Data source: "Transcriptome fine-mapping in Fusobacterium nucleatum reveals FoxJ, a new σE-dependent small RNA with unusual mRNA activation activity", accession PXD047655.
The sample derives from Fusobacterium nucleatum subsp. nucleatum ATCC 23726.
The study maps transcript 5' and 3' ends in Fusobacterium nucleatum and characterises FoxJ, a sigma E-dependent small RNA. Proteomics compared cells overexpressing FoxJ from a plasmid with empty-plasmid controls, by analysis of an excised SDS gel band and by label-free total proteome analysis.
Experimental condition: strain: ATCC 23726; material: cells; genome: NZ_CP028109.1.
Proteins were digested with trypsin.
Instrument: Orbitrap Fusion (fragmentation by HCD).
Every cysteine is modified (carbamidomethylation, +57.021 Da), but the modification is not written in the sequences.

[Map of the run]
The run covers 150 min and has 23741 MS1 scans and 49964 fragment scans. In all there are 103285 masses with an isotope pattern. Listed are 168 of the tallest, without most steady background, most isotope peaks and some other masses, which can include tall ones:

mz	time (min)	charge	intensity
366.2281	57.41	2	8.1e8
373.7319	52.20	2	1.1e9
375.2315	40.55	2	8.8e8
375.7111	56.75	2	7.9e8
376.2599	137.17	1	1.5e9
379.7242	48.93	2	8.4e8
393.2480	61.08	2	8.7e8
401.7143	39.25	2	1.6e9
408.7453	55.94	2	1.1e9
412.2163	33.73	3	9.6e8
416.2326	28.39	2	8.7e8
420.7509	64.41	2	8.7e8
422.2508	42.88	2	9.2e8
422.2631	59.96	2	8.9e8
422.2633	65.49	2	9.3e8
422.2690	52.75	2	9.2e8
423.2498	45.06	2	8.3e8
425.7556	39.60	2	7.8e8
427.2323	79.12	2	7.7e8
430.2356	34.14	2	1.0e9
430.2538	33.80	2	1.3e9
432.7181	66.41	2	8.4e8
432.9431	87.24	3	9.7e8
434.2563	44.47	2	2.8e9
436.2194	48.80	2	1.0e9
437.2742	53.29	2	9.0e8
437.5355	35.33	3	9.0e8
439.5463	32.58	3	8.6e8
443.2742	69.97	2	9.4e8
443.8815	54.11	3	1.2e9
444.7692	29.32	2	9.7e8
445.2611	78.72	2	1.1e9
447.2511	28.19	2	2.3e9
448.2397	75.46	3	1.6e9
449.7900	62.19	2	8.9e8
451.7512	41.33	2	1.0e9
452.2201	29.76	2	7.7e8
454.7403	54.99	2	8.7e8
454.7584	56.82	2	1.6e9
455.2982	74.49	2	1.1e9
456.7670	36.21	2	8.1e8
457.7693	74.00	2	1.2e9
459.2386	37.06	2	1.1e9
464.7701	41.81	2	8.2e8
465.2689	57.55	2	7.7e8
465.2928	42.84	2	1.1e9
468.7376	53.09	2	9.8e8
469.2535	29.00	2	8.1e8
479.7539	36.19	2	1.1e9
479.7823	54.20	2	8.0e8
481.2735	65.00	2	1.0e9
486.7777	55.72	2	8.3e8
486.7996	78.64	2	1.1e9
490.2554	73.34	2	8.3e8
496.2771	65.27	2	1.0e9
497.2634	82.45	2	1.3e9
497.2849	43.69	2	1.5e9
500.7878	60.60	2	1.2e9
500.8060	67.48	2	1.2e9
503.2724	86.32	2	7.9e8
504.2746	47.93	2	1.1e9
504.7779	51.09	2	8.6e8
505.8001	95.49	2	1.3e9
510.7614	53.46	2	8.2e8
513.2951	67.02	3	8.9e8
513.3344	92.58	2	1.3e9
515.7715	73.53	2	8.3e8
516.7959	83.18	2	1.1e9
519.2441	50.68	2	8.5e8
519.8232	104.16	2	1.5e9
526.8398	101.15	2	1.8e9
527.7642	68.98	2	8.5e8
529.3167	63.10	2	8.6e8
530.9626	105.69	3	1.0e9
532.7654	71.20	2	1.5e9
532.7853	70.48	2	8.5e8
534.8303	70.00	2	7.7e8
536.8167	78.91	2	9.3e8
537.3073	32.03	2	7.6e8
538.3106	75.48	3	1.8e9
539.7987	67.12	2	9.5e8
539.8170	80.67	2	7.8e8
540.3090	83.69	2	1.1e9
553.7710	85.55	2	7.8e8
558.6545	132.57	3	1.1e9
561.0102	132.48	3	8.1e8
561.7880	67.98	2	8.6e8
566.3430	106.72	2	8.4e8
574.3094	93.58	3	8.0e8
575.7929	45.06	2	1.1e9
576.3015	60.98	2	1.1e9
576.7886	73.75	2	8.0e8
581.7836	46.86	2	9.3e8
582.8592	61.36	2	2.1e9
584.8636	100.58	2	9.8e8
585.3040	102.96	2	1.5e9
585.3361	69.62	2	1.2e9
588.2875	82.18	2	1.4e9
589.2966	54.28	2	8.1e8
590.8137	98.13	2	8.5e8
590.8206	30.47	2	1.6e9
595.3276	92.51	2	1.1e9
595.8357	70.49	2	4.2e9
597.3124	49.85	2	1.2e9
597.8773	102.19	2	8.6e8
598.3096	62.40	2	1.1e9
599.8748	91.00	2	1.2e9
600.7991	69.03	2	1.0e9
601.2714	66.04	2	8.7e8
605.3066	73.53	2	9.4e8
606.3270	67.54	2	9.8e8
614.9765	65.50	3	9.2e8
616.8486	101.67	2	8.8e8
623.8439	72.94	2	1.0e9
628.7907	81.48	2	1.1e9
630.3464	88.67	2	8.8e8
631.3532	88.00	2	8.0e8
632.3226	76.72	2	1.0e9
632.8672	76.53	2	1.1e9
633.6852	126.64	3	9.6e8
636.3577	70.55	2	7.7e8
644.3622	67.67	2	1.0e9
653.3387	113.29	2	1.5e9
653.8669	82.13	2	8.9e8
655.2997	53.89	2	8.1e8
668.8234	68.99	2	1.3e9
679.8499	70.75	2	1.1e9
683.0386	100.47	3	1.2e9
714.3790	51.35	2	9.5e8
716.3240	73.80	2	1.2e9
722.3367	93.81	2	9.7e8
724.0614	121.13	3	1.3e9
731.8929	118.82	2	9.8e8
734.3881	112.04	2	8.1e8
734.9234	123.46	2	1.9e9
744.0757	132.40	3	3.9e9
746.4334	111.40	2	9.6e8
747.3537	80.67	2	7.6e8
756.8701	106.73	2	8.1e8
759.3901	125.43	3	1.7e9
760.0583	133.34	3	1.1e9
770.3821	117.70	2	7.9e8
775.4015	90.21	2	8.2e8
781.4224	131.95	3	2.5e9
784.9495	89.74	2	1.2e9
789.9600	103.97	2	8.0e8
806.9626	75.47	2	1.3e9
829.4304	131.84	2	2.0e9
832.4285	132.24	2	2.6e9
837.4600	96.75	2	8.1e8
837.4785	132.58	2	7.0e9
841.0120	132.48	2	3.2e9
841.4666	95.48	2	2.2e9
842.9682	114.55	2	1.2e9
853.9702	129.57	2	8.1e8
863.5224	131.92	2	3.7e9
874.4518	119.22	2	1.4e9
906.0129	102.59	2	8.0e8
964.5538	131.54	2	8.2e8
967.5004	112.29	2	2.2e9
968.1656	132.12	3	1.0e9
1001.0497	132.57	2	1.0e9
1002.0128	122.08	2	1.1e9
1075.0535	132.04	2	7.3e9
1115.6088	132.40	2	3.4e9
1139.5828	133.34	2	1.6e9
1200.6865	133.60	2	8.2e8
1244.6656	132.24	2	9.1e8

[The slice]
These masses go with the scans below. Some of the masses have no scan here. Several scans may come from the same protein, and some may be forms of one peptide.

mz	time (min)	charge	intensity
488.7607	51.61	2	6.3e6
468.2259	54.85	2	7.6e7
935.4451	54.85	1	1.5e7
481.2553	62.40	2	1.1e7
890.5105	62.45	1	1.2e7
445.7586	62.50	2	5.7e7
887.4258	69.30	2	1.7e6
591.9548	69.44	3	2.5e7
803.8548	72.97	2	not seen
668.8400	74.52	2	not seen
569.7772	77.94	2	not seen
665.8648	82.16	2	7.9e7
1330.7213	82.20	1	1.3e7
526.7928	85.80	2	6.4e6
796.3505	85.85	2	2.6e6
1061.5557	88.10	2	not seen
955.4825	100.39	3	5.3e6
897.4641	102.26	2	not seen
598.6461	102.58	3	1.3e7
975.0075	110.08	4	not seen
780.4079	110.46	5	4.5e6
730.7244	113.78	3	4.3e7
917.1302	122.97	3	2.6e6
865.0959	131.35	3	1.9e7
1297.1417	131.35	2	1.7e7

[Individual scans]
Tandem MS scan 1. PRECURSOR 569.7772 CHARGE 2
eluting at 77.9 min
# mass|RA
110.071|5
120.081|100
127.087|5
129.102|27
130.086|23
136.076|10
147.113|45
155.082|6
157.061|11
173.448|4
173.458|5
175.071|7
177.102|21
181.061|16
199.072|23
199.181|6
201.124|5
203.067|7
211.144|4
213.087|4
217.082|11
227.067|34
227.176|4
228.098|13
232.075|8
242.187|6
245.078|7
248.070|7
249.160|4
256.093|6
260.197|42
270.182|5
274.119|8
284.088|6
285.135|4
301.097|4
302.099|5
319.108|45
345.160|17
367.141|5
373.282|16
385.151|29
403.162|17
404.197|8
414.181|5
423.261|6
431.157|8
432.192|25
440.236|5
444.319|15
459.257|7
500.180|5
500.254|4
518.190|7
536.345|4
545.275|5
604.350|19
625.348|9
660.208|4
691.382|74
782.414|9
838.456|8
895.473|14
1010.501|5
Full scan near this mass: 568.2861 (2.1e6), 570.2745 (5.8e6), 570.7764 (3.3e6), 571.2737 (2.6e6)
Top candidate: SDGPN(deam)MLYLK [very likely]
Protein: 2-dehydro-3-deoxyphosphooctonate aldolase (kdsA, Q8RE91)
Peaks accounted for:
y1-H2O	129.102
y1-NH3	130.086
Imm-Y	136.076
y1	147.113
a2	175.071
b2	203.067
y2-H2O	242.187
y2	260.197
y3	423.261
y7^2	440.236
y4	536.345
y6	782.414

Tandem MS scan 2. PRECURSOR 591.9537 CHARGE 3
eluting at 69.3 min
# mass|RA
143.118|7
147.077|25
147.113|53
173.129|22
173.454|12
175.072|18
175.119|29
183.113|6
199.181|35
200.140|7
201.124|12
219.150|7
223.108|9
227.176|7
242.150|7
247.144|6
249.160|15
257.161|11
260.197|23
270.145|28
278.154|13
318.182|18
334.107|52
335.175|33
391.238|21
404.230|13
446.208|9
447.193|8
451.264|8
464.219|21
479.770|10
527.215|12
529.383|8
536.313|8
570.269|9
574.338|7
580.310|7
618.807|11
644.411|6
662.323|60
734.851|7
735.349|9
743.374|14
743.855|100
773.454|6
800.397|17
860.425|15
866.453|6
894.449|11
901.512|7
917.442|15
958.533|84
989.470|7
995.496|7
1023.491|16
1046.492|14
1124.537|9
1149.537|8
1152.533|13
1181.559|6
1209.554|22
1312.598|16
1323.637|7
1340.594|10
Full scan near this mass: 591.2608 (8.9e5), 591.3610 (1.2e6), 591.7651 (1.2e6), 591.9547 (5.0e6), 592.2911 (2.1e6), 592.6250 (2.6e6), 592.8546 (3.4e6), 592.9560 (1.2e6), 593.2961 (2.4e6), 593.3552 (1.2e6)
Top candidate: SSIYSYRGPGLEEGMK [near certain]
Protein: 2-dehydro-3-deoxyphosphooctonate aldolase (kdsA, Q8RE91)
Peaks accounted for:
a2	147.077
y1	147.113
int SI-CO	173.129
b2	175.072
int SI-H2O	183.113
int SI	201.124
b3-H2O	270.145
y2	278.154
y3	335.175
y4-H2O	446.208
y4-NH3	447.193
y4	464.219
int YSYR	570.269
y11^2	618.807
y12^2	662.323
y13-H2O^2	734.851
y13-H2O^2 isotope	735.349
y13^2	743.855
y14^2	800.397
y8	860.425
y9	917.442
y12	1323.637
Probably co-isolated: LIGGAEDILKR, 2+, precursor 592.85. Ions: y1 175.119, b2 227.176, y4 529.383, y5 644.411, y6 773.454, y8 901.512, y9 958.533

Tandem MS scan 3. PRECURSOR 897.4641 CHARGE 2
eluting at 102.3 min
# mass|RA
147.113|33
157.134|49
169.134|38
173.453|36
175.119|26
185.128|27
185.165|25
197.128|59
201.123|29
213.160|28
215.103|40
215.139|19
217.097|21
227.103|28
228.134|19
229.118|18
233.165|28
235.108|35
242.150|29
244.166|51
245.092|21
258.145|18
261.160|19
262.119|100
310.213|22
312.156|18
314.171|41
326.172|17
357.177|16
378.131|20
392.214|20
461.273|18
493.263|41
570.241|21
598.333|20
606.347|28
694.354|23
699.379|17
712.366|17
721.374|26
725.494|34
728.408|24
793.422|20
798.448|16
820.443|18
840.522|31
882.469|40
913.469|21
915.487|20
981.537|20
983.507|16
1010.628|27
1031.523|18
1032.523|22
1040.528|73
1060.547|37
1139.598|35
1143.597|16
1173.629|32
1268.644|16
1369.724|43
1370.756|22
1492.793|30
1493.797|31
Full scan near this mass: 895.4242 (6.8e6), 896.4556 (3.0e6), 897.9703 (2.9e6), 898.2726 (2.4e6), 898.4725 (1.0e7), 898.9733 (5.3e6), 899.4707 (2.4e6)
Top candidate: FNYPVIFDVTHSVQK [near certain]
Protein: 2-dehydro-3-deoxyphosphooctonate aldolase (kdsA, Q8RE91)
Peaks accounted for:
y1	147.113
b2-NH3	245.092
y2-NH3	258.145
b2	262.119
int PVI	310.213
y4	461.273
y5	598.333
y6	699.379
y7	798.448
y8	913.469
y9	1060.547
y10	1173.629

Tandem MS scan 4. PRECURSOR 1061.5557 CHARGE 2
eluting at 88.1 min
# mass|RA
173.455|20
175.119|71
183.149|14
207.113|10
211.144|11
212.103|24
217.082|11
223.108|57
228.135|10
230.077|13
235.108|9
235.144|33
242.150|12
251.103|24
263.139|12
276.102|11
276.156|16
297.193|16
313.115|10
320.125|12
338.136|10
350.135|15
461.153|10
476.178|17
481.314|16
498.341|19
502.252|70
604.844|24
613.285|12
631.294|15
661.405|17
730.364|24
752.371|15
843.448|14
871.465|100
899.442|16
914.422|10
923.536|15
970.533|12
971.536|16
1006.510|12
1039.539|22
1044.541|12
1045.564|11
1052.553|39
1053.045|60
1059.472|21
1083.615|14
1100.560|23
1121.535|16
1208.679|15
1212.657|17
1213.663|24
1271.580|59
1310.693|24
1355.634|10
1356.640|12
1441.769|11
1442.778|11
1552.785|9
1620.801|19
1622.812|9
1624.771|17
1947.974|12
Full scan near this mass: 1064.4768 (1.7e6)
Top candidate: PGGLGTATSGDREYVYPLLR [very likely]
Protein: 2-dehydro-3-deoxyphosphooctonate aldolase (kdsA, Q8RE91)
Peaks accounted for:
y1	175.119
b3	212.103
int GGL	228.135
y4-NH3	481.314
y4	498.341
y5	661.405
b11	914.422
y7	923.536
p-H2O^2	1052.553
p-NH3^2	1053.045
y9	1208.679
y14-NH3	1622.812
b16	1624.771
b19	1947.974

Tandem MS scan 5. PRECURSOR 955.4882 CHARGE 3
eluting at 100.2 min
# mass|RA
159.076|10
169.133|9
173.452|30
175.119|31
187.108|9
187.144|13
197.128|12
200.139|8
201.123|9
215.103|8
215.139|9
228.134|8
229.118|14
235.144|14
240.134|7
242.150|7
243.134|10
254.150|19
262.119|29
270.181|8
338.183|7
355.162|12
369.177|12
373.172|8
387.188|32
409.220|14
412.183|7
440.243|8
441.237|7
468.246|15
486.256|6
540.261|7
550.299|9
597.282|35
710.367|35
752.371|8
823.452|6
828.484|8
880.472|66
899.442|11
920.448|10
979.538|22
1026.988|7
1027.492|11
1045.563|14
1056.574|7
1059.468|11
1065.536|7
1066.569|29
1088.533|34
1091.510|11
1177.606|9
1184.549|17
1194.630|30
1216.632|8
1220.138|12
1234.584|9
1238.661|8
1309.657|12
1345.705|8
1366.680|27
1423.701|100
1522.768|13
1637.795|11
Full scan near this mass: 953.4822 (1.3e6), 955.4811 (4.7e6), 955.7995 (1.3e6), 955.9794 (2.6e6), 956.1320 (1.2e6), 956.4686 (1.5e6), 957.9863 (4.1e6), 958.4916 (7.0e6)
Top candidate: FNYPVIFDVTHSVQKPGGLGTATSGDR selected as M+1 [toss-up]
Protein: 2-dehydro-3-deoxyphosphooctonate aldolase (kdsA, Q8RE91), if the peptide is right
Peaks accounted for:
y1	175.119
b2	262.119
y21^2	1065.536
y12	1088.533
y13	1216.632
y24^2	1220.138

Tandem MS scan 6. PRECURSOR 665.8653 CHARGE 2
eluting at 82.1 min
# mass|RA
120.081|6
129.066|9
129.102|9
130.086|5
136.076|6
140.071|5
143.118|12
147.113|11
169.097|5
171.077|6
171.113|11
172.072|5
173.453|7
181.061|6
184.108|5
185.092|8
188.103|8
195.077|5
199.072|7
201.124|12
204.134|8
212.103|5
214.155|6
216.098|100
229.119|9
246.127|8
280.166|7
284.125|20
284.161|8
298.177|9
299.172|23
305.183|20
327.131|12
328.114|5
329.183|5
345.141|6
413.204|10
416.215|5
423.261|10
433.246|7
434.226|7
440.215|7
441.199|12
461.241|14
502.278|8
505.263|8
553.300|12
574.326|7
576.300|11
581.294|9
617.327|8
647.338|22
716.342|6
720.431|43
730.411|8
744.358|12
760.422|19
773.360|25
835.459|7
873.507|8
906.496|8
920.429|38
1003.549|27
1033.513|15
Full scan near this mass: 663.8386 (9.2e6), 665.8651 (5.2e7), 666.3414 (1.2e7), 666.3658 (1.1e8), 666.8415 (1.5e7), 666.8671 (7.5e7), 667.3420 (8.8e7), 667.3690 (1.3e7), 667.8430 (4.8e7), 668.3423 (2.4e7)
Top candidate: QTDLLIAAAETGK [near certain]
Protein: 2-dehydro-3-deoxyphosphooctonate aldolase (kdsA, Q8RE91)
Peaks accounted for:
y1-H2O	129.102
y1-NH3	130.086
y1	147.113
y2	204.134
b2-H2O	212.103
y3	305.183
b3-H2O	327.131
b3-NH3	328.114
b3	345.141
y4-H2O	416.215
y4	434.226
b4-H2O	440.215
b4-NH3	441.199
y5	505.263
b5-H2O	553.300
y6	576.300
y7	647.338
y8	760.422
y9	873.507
Probably co-isolated: TNLPADPSIYIK, 2+, precursor 666.37. Ions: b2 216.098, b3 329.183, y3 423.261, y6 720.431, y7 835.459, y8 906.496, y9 1003.549

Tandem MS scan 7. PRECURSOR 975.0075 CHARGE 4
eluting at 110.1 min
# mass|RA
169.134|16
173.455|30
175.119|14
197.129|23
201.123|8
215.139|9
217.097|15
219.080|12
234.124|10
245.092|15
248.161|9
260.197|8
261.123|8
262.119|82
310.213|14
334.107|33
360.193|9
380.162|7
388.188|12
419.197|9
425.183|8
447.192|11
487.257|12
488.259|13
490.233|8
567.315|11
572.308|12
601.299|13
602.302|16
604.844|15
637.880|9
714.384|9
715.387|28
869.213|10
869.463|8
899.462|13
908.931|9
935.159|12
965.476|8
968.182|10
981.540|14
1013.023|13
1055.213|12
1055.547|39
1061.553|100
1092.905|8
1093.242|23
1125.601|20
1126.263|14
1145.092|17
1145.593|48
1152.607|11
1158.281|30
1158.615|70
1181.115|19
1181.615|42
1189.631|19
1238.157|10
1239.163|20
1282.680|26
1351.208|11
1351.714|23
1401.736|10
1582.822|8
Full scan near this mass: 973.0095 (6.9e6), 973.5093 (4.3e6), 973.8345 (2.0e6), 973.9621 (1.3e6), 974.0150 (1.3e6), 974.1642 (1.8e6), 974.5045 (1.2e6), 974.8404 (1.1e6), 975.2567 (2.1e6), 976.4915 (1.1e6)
Top candidate: FNYPVIFDVTHSVQKPGGLGTATSGDREYVYPLLR [very likely]
Protein: 2-dehydro-3-deoxyphosphooctonate aldolase (kdsA, Q8RE91)
Peaks accounted for:
y1	175.119
a2	234.124
b2-NH3	245.092
b2	262.119
int PVI	310.213
int YPV	360.193
b3	425.183
int PVIFD	572.308
y9^2	604.844
y16^2	899.462
y19^2	1013.023
y29^3	1055.213
y29^3 isotope	1055.547
y20^2	1061.553
y30^3	1092.905
y30^3 isotope	1093.242
y21^2	1125.601
y32^3	1158.281
y32^3 isotope	1158.615
y22-NH3^2	1181.115
y22-NH3^2 isotope	1181.615
y22^2	1189.631
y23^2	1239.163
y24^2	1282.680
y25^2	1351.208
y25^2 isotope	1351.714
y26^2	1401.736

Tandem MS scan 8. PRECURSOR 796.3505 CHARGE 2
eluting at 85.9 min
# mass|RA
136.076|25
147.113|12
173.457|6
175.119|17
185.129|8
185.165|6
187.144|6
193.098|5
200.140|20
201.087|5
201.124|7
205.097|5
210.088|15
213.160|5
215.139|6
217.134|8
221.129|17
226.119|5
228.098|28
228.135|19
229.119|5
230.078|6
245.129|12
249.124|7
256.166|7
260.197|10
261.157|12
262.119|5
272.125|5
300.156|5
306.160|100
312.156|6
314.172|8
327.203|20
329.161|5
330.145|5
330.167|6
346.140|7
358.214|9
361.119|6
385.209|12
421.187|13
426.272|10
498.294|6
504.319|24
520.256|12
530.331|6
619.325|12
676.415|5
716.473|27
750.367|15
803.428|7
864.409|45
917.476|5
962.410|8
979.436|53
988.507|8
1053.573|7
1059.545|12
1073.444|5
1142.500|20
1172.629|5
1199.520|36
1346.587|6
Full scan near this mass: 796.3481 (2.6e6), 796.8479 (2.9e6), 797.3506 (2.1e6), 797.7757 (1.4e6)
Top candidate: GSTFGYN(deam)NMVVDMR [near certain]
Protein: 2-dehydro-3-deoxyphosphooctonate aldolase (kdsA, Q8RE91)
Peaks accounted for:
Imm-Y	136.076
y1	175.119
int FG	205.097
int TF-CO	221.129
b3-H2O	228.098
int N(deam)N	230.078
int TF	249.124
y2	306.160
int VVD	314.172
int N(deam)NM	361.119
y3	421.187
y4	520.256
y5	619.325
y6	750.367
y7	864.409
y8-NH3	962.410
y8	979.436
y9	1142.500
y10	1199.520
y11	1346.587

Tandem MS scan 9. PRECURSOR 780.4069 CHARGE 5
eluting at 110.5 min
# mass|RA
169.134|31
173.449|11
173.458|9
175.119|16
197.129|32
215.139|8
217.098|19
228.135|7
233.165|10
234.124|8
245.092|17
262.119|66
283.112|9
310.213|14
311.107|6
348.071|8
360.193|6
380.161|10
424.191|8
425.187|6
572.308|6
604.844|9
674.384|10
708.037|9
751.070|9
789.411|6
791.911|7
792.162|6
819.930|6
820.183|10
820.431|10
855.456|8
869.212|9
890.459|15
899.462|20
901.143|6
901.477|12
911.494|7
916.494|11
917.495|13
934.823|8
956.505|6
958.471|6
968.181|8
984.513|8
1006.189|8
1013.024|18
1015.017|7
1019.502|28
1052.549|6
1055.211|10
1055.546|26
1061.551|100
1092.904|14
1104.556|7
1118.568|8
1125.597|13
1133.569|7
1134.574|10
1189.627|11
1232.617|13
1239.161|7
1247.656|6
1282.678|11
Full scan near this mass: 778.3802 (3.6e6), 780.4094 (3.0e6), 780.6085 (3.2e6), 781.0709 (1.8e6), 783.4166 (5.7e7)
Top candidate: FNYPVIFDVTHSVQKPGGLGTATSGDREYVYPLLR selected as M+1 [near certain]
Protein: 2-dehydro-3-deoxyphosphooctonate aldolase (kdsA, Q8RE91)
Peaks accounted for:
int PV-CO	169.134
y1	175.119
int PV	197.129
int VQ	228.135
a2	234.124
b2-NH3	245.092
b2	262.119
int PVI	310.213
int YPV	360.193
b3	425.187
int PVIFD	572.308
y9^2	604.844
y20^3	708.037
y14^2	820.431
y24^3	855.456
y16-H2O^2	890.459
y16^2	899.462
y25^3	901.143
y25^3 isotope	901.477
y26^3	934.823
y18^2	984.513
y28^3	1006.189
y19^2	1013.024
y20-H2O^2	1052.549
y29^3	1055.211
y29^3 isotope	1055.546
y20^2	1061.551
y30^3	1092.904
y21^2	1125.597
y22^2	1189.627
y23^2	1239.161
y24^2	1282.678

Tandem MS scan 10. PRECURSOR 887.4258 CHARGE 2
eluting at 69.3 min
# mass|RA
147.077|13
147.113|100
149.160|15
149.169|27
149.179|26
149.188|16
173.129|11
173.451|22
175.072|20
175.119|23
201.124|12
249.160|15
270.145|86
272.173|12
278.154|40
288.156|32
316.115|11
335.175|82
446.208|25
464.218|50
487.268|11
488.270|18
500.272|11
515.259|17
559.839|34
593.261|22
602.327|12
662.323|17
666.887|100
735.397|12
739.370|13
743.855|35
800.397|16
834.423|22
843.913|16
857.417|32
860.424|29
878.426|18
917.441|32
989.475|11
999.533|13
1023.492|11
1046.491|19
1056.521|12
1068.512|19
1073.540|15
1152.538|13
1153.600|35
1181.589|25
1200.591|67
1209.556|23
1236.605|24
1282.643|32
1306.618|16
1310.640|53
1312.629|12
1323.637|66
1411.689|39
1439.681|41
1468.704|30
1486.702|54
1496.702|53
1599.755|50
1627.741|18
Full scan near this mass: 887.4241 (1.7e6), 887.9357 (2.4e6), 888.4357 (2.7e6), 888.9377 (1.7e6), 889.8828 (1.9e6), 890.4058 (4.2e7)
The same neutral mass as scan 2, at another charge and at about the same time. The peaks in common include that scan's y3, y4, y8, y9, y12, y12^2, y13^2 and y14^2.
Top candidate: SSIYSYRGPGLEEGMK [near certain]
Protein: 2-dehydro-3-deoxyphosphooctonate aldolase (kdsA, Q8RE91)
Peaks accounted for:
a2	147.077
y1	147.113
int SI-CO	173.129
b2	175.072
int SI	201.124
b3-H2O	270.145
y2	278.154
b3	288.156
int EEG	316.115
y3	335.175
y4-H2O	446.208
y4	464.218
y5	593.261
y12^2	662.323
y13^2	743.855
y14^2	800.397
y15^2	843.913
b7	857.417
y8	860.424
p-H2O^2	878.426
y9	917.441
y10-NH3	1056.521
b10	1068.512
y10	1073.540
a11	1153.600
b11	1181.589
y11	1236.605
a12	1282.643
y12-NH3	1306.618
b12	1310.640
y12	1323.637
a13	1411.689
b13	1439.681
y13-H2O	1468.704
y13	1486.702
b14	1496.702
a15	1599.755
b15	1627.741

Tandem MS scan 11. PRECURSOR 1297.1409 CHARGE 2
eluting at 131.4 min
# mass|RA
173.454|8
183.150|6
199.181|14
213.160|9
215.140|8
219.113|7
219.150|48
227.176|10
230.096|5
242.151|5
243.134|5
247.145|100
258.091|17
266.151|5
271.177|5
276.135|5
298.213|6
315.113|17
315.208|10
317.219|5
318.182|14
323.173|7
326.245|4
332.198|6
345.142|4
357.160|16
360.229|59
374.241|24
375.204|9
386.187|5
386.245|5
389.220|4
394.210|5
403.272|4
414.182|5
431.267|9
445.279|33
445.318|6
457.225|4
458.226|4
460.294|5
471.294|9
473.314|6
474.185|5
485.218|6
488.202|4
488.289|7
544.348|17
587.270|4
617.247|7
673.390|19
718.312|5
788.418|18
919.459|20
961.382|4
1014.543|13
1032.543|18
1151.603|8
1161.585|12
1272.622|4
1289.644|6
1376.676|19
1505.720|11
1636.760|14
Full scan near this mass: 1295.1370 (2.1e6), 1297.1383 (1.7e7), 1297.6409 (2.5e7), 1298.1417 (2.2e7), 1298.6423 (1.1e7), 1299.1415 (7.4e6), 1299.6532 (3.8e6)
Top candidate: FVLIAGPCVMESQELMDEVAGGIK [near certain]
Protein: 2-dehydro-3-deoxyphosphooctonate aldolase (kdsA, Q8RE91)
Peaks accounted for:
int LI-CO	199.181
int VL	213.160
int EL-CO	215.140
a2	219.150
int LI	227.176
int PC-CO	230.096
int IAG	242.151
int EL	243.134
b2	247.145
int PC	258.091
int LIA	298.213
int GPC	315.113
y3	317.219
int VLI	326.245
int ESQ	345.142
int PCV	357.160
b3	360.229
y4	374.241
int GPCV	414.182
y5	445.279
a4	445.318
int SQEL	458.226
b4	473.314
int ESQE	474.185
int PCVM	488.202
b5	544.348
int PCVME	617.247
y7	673.390
y8	788.418
y9	919.459
y10	1032.543
y11	1161.585
y12-NH3	1272.622
y12	1289.644
y13	1376.676
y14	1505.720
y15	1636.760

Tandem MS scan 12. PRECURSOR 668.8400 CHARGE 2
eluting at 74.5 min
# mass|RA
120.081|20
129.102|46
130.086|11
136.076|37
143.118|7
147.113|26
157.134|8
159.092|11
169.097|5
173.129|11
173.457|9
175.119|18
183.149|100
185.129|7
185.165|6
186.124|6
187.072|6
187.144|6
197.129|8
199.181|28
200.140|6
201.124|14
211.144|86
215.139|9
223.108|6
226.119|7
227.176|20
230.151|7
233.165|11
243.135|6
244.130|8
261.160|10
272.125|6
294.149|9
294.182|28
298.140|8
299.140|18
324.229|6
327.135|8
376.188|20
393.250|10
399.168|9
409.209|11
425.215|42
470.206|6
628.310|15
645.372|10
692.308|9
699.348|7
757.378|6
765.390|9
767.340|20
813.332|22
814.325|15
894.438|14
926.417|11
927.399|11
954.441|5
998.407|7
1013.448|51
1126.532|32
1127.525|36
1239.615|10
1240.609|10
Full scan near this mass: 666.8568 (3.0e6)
Top candidate: PLISINCNSYR [very likely]
Protein: DNA-binding transcriptional regulator NtrC (HMPREF0397_1031, D5RCU6)
Peaks accounted for:
Imm-Y	136.076
int IS-CO	173.129
y1	175.119
a2	183.149
int LI-CO	199.181
int IS	201.124
b2	211.144
int LI	227.176
b3	324.229
b4-H2O	393.250
y3	425.215
y6	813.332
y7	926.417
y8	1013.448
y9	1126.532
y10	1239.615
y10 isotope	1240.609

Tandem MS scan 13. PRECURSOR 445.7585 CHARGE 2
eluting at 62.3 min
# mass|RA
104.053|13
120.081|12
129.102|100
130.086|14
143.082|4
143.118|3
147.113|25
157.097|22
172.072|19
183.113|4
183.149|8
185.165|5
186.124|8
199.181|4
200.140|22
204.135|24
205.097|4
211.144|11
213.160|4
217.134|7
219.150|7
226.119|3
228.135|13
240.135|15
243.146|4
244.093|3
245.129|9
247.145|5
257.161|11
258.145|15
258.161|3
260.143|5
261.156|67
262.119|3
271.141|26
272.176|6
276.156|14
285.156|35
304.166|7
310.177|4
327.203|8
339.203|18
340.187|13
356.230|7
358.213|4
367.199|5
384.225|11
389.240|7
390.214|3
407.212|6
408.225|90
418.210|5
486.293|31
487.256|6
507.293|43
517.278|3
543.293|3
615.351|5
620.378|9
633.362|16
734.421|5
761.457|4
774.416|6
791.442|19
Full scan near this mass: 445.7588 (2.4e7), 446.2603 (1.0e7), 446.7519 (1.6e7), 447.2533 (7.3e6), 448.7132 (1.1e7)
Top candidate: VGNIVFGGK [near certain]
Protein: 2-dehydro-3-deoxyphosphooctonate aldolase (kdsA, Q8RE91)
Peaks accounted for:
Imm-F	120.081
a2	129.102
y1-NH3	130.086
y1	147.113
b2	157.097
int GN	172.072
int IV-CO	185.165
y2-H2O	186.124
int NI-CO	200.140
y2	204.135
int FG	205.097
int IV	213.160
int VF-CO	219.150
int NI	228.135
a3	243.146
int VF	247.145
y3	261.156
int FGG	262.119
b3	271.141
int GNI	285.156
int VFG	304.166
int NIV	327.203
a4	356.230
b4-NH3	367.199
b4	384.225
y4-H2O	390.214
y4	408.225
y5	507.293
y6	620.378
y7	734.421
y8-NH3	774.416
y8	791.442
Probably co-isolated: MKFPLEK, 2+, precursor 446.75. Ions: b2 260.143, y2 276.156, y3 389.240, b3 407.212, y4 486.293, y5 633.362, y6 761.457

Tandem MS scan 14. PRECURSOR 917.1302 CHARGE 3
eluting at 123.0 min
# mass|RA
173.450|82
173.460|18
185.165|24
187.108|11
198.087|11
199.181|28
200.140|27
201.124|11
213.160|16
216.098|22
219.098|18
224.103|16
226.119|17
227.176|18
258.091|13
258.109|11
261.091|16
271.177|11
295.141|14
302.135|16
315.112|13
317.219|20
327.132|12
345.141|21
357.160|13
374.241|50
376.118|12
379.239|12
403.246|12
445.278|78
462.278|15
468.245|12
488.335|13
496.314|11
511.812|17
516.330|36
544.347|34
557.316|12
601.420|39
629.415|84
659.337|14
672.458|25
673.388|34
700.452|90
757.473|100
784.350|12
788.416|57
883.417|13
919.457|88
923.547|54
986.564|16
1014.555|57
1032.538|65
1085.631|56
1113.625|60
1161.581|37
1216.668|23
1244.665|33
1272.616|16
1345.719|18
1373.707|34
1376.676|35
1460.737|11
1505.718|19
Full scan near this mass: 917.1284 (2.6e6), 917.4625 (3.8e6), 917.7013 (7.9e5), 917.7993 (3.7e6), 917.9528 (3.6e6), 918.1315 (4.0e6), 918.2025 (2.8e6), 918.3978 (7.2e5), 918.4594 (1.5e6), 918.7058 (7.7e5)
Relative to scan 11, this peptide measures about 156.10 Da heavier. The peaks in common include scan 11's y5, y7, y8, y9, y10, y11, y13 and y14. Shifted by that mass: scan 11's b2 to 403.246 (b3 here), b3 to 516.330 (b4 here), b4 to 629.415 (b5 here), b5 to 700.452 (b6 here).
Top candidate: RFVLIAGPCVMESQELMDEVAGGIK [near certain]
Protein: 2-dehydro-3-deoxyphosphooctonate aldolase (kdsA, Q8RE91)
Peaks accounted for:
int VL-CO	185.165
int SQ-H2O	198.087
int LI-CO	199.181
int VL	213.160
int SQ	216.098
int AGP	226.119
int LI	227.176
int PC	258.091
int QE	258.109
int ME	261.091
int GPC	315.112
y3	317.219
int ESQ-H2O	327.132
int ESQ	345.141
int PCV	357.160
y4	374.241
int MDE	376.118
b7^2	379.239
b3	403.246
y5	445.278
a4	488.335
b4	516.330
y6	544.347
b10^2	557.316
a5	601.420
b5	629.415
a6	672.458
y7	673.388
b6	700.452
b7	757.473
y8	788.416
y9	919.457
a9	986.564
b9	1014.555
y10	1032.538
a10	1085.631
b10	1113.625
y11	1161.581
a11	1216.668
b11	1244.665
y12-NH3	1272.616
a12	1345.719
b12	1373.707
y13	1376.676
b13	1460.737
y14	1505.718

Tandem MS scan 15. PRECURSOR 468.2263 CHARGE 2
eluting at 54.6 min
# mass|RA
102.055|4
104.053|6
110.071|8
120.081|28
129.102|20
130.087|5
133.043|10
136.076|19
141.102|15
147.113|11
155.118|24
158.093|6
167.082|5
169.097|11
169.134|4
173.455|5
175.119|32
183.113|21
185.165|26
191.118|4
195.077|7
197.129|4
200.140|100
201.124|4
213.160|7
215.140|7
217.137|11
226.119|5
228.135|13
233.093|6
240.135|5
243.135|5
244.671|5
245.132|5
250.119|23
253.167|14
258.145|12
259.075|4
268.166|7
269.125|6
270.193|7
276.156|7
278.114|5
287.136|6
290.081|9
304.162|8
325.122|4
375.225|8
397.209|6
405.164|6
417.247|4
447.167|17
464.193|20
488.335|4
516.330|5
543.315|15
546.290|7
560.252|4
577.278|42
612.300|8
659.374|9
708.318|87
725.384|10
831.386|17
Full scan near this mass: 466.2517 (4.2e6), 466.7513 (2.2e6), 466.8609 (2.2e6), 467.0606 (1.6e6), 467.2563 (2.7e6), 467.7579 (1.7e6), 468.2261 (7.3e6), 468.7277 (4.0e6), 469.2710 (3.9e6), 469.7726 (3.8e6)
Top candidate: NIMLCER [near certain]
Protein: 2-dehydro-3-deoxyphosphooctonate aldolase (kdsA, Q8RE91)
Peaks accounted for:
Imm-E	102.055
Imm-M	104.053
Imm-C(cam)	133.043
y1-NH3	158.093
y1	175.119
a2	200.140
int IM-CO	217.137
b2	228.135
int IM	245.132
y2-NH3	287.136
int CE	290.081
y2	304.162
int MLC	405.164
y3-NH3	447.167
y3	464.193
y4-NH3	560.252
y4	577.278
y5	708.318

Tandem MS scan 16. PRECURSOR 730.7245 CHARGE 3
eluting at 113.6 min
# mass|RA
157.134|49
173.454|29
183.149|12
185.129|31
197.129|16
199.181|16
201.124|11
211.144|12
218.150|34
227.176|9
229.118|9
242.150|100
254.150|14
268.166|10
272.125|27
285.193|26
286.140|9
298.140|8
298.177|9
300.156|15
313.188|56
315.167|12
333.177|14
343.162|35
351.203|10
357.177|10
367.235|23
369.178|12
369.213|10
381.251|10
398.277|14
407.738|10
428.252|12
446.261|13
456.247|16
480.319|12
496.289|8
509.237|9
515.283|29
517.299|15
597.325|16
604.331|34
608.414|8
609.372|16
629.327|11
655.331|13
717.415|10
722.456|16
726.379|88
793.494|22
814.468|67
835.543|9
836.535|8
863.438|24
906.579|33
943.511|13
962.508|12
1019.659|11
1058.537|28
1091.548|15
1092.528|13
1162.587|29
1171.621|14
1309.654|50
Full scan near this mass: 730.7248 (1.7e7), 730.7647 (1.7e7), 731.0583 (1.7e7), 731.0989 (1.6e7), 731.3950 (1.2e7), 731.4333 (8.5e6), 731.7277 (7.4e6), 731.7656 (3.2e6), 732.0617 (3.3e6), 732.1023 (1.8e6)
Top candidate: AGLAIGVDAIFAEVHPNPAEAK [near certain]
Protein: 2-dehydro-3-deoxyphosphooctonate aldolase (kdsA, Q8RE91)
Peaks accounted for:
y2-NH3	201.124
y2	218.150
b3	242.150
int GVD	272.125
a4	285.193
int VDA	286.140
int PAE	298.140
int DAI	300.156
b4	313.188
y6^2	315.167
int GVDA	343.162
int PAEA	369.178
int PNPAE	509.237
y5	515.283
y6	629.327
y12^2	655.331
y7	726.379
y8	863.438
y9	962.508
y10	1091.548
y11	1162.587
y12	1309.654

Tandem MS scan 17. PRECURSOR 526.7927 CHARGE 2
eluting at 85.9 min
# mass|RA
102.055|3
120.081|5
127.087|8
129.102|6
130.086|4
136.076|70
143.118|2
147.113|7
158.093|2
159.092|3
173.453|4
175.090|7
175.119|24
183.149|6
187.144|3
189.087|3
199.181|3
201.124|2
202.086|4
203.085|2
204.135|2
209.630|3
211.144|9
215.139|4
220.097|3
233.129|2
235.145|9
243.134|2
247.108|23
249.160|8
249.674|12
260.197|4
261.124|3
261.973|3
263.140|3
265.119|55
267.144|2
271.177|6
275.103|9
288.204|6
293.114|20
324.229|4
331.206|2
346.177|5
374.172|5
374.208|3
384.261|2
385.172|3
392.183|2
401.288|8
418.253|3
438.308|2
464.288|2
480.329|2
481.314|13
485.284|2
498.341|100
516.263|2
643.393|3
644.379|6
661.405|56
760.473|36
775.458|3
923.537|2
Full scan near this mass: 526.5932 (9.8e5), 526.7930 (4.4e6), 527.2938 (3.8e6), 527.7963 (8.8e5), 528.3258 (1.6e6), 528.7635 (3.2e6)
Compared with scan 4, the neutral mass is about 1069.53 Da lighter. The peaks in common include scan 4's y1, y4, y5 and y7.
Top candidate: EYVYPLLR [near certain]
Protein: 2-dehydro-3-deoxyphosphooctonate aldolase (kdsA, Q8RE91)
Peaks accounted for:
a1	102.055
Imm-Y	136.076
y1-NH3	158.093
y1	175.119
int PL-CO	183.149
int PL	211.144
int YP-CO	233.129
int YV-CO	235.145
y4^2	249.674
int YP	261.124
int YV	263.140
a2	265.119
y2-NH3	271.177
b2-H2O	275.103
y2	288.204
b2	293.114
int PLL	324.229
y5^2	331.206
b3-H2O	374.172
int YPL	374.208
y3-NH3	384.261
b3	392.183
y3	401.288
y4-H2O	480.329
y4-NH3	481.314
y4	498.341
y5-NH3	644.379
y5	661.405
y6	760.473
y7	923.537

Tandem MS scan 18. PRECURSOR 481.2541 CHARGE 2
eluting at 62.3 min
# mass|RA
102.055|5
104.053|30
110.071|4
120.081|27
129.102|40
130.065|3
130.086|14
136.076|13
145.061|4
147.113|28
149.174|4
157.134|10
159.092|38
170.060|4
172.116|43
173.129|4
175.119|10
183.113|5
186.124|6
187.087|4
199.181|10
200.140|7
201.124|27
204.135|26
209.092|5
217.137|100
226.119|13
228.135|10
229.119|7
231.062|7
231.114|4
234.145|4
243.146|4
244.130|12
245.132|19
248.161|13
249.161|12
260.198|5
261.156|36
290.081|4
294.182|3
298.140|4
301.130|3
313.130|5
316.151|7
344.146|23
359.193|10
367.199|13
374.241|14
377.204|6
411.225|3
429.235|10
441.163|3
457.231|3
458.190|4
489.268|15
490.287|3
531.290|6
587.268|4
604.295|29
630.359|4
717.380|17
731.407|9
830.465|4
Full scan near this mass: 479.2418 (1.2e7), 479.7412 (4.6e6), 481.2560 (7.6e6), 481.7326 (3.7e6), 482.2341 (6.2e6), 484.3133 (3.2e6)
Top candidate: MLIN(deam)DINK [near certain]
Protein: a variant or close relative of 2-dehydro-3-deoxyphosphooctonate aldolase (kdsA, Q8RE91)
Peaks accounted for:
Imm-M	104.053
y1-H2O	129.102
y1-NH3	130.086
y1	147.113
int IN-CO	200.140
int IN(deam)-CO	201.124
a2	217.137
int IN	228.135
int IN(deam)	229.119
int N(deam)D	231.062
y2-H2O	243.146
y2-NH3	244.130
b2	245.132
y2	261.156
int IN(deam)D	344.146
y6^2	359.193
y3	374.241
int LIN(deam)D	457.231
int N(deam)DIN	458.190
y4	489.268
y5-NH3	587.268
y5	604.295
y6	717.380
y7	830.465

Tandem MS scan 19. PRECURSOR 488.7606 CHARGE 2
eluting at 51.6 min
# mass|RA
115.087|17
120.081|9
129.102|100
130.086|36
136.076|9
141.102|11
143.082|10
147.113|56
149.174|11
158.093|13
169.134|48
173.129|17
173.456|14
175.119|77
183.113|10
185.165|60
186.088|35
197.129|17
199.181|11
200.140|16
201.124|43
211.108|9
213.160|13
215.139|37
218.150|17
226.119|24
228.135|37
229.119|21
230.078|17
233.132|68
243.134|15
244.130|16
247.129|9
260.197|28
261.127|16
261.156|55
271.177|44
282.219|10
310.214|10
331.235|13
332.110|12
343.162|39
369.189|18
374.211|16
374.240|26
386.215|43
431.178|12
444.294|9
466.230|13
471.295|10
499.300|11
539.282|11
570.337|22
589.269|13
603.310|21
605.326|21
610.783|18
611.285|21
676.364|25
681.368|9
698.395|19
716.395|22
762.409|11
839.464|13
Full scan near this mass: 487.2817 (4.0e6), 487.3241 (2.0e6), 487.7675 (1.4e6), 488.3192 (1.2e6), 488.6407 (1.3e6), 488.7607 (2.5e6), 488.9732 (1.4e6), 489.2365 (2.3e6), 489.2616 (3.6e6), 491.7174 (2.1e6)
Against scan 18, the neutral mass is about 15.01 Da heavier. Shared peaks include scan 18's y1, y2 and y3.
Top candidate: M(ox)LINDINK [near certain]
Protein: a variant or close relative of 2-dehydro-3-deoxyphosphooctonate aldolase (kdsA, Q8RE91)
Peaks accounted for:
y1-H2O	129.102
y1-NH3	130.086
y1	147.113
b2-CH4SO	197.129
a2	233.132
y2-NH3	244.130
b2	261.127
y2	261.156
b3-CH4SO	310.214
int IND	343.162
b3	374.211
y3	374.240
b5-CH4SO	539.282
y5	603.310
y6	716.395

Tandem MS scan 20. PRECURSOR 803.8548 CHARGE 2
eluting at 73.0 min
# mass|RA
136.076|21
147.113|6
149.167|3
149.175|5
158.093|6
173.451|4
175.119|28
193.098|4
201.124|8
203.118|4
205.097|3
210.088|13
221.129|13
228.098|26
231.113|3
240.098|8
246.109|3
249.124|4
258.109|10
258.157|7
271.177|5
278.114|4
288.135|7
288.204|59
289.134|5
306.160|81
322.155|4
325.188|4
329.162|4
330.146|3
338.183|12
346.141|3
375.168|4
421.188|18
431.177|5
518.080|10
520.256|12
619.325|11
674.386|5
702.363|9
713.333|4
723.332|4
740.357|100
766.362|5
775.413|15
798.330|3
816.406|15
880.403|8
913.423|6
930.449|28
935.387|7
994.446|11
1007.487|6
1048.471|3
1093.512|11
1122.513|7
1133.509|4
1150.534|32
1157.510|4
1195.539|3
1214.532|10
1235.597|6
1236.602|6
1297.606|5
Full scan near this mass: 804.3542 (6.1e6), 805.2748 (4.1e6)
Relative to scan 8, the neutral mass is about 15.01 Da heavier. Shared peaks include that scan's y1, y2, y3, y4 and y5. Shifted by that mass: scan 8's y8 to 994.446, y9 to 1157.510, y10 to 1214.532.
Top candidate: GSTFGYNNM(ox)VVDMR [near certain]
Protein: 2-dehydro-3-deoxyphosphooctonate aldolase (kdsA, Q8RE91)
Peaks accounted for:
Imm-Y	136.076
y1-NH3	158.093
y1	175.119
b3-H2O	228.098
b3	246.109
y2-NH3	289.134
y2	306.160
b4-H2O	375.168
y3	421.188
y4	520.256
y5	619.325
y6-CH4SO	702.363
y6	766.362
y7-CH4SO	816.406
y7	880.403
y8-CH4SO	930.449
y8	994.446
y9-CH4SO	1093.512
y10-CH4SO	1150.534
y9	1157.510
y10	1214.532
y11-CH4SO	1297.606
Probably co-isolated: EQILDSMDLEREK, 2+, precursor 803.39. Ions: y1 147.113, b2 258.109, y5 674.386, y8 1007.487, y9 1122.513, y10 1235.597

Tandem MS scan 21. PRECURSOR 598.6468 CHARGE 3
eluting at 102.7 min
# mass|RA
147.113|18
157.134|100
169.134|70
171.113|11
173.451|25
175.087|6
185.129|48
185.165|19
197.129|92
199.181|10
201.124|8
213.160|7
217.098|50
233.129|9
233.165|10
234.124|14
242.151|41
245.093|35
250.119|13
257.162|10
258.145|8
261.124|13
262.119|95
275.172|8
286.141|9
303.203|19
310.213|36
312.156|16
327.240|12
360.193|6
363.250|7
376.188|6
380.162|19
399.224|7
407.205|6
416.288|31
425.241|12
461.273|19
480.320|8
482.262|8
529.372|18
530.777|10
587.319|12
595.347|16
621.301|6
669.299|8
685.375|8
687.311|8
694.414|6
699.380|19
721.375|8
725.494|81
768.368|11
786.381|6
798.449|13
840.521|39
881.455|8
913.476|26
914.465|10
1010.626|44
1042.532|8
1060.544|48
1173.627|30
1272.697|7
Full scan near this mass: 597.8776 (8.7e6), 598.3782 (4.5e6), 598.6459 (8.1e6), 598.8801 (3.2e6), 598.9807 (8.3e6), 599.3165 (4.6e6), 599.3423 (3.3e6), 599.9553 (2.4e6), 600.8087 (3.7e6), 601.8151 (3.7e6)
The same neutral mass as scan 3, in a different charge state and at about the same time. The peaks in common include that scan's b2, y1, y4, y6, y7, y8, y9 and y10.
Top candidate: FNYPVIFDVTHSVQK [near certain]
Protein: 2-dehydro-3-deoxyphosphooctonate aldolase (kdsA, Q8RE91)
Peaks accounted for:
y1	147.113
a2	234.124
b2-NH3	245.093
y2-H2O	257.162
y2-NH3	258.145
b2	262.119
y2	275.172
int PVI	310.213
int YPV	360.193
int IFD	376.188
y4	461.273
y9^2	530.777
y10^2	587.319
b5	621.301
y12^2	685.375
y6	699.380
y7	798.449
b7	881.455
y8	913.476
y9-H2O	1042.532
y9	1060.544
y10	1173.627
y11	1272.697

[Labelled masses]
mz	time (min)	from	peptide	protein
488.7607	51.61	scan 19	M(ox)LINDINK	a variant or close relative of kdsA
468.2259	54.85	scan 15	NIMLCER	kdsA
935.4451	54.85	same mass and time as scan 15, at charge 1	NIMLCER	kdsA
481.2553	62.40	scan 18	MLIN(deam)DINK	a variant or close relative of kdsA
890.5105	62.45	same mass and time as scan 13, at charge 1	VGNIVFGGK	kdsA
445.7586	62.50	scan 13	VGNIVFGGK	kdsA
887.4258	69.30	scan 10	SSIYSYRGPGLEEGMK	kdsA
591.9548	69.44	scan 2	SSIYSYRGPGLEEGMK	kdsA
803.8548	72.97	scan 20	GSTFGYNNM(ox)VVDMR	kdsA
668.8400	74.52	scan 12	PLISINCNSYR	DNA-binding transcriptional regulator NtrC (D5RCU6)
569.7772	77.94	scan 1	SDGPN(deam)MLYLK	kdsA
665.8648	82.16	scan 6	QTDLLIAAAETGK	kdsA
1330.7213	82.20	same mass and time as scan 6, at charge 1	QTDLLIAAAETGK	kdsA
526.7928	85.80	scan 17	EYVYPLLR	kdsA
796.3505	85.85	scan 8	GSTFGYN(deam)NMVVDMR	kdsA
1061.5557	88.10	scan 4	PGGLGTATSGDREYVYPLLR	kdsA
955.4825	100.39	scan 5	FNYPVIFDVTHSVQKPGGLGTATSGDR selected as M+1 (uncertain)	kdsA, if the peptide is right
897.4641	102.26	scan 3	FNYPVIFDVTHSVQK	kdsA
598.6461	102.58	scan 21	FNYPVIFDVTHSVQK	kdsA
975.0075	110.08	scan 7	FNYPVIFDVTHSVQKPGGLGTATSGDREYVYPLLR	kdsA
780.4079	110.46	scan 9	FNYPVIFDVTHSVQKPGGLGTATSGDREYVYPLLR selected as M+1	kdsA
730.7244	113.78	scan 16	AGLAIGVDAIFAEVHPNPAEAK	kdsA
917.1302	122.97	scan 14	RFVLIAGPCVMESQELMDEVAGGIK	kdsA
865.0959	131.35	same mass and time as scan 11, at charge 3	FVLIAGPCVMESQELMDEVAGGIK	kdsA
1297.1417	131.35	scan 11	FVLIAGPCVMESQELMDEVAGGIK	kdsA

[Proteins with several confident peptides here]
- Scans 1, 2, 3, 4, 6, 7, 8, 9, 10, 11, 13, 14, 15, 16, 17, 18, 19, 20 and 21: 14 peptides of 2-dehydro-3-deoxyphosphooctonate aldolase (kdsA, Q8RE91) or of its close relatives. Scan 5 may belong here too.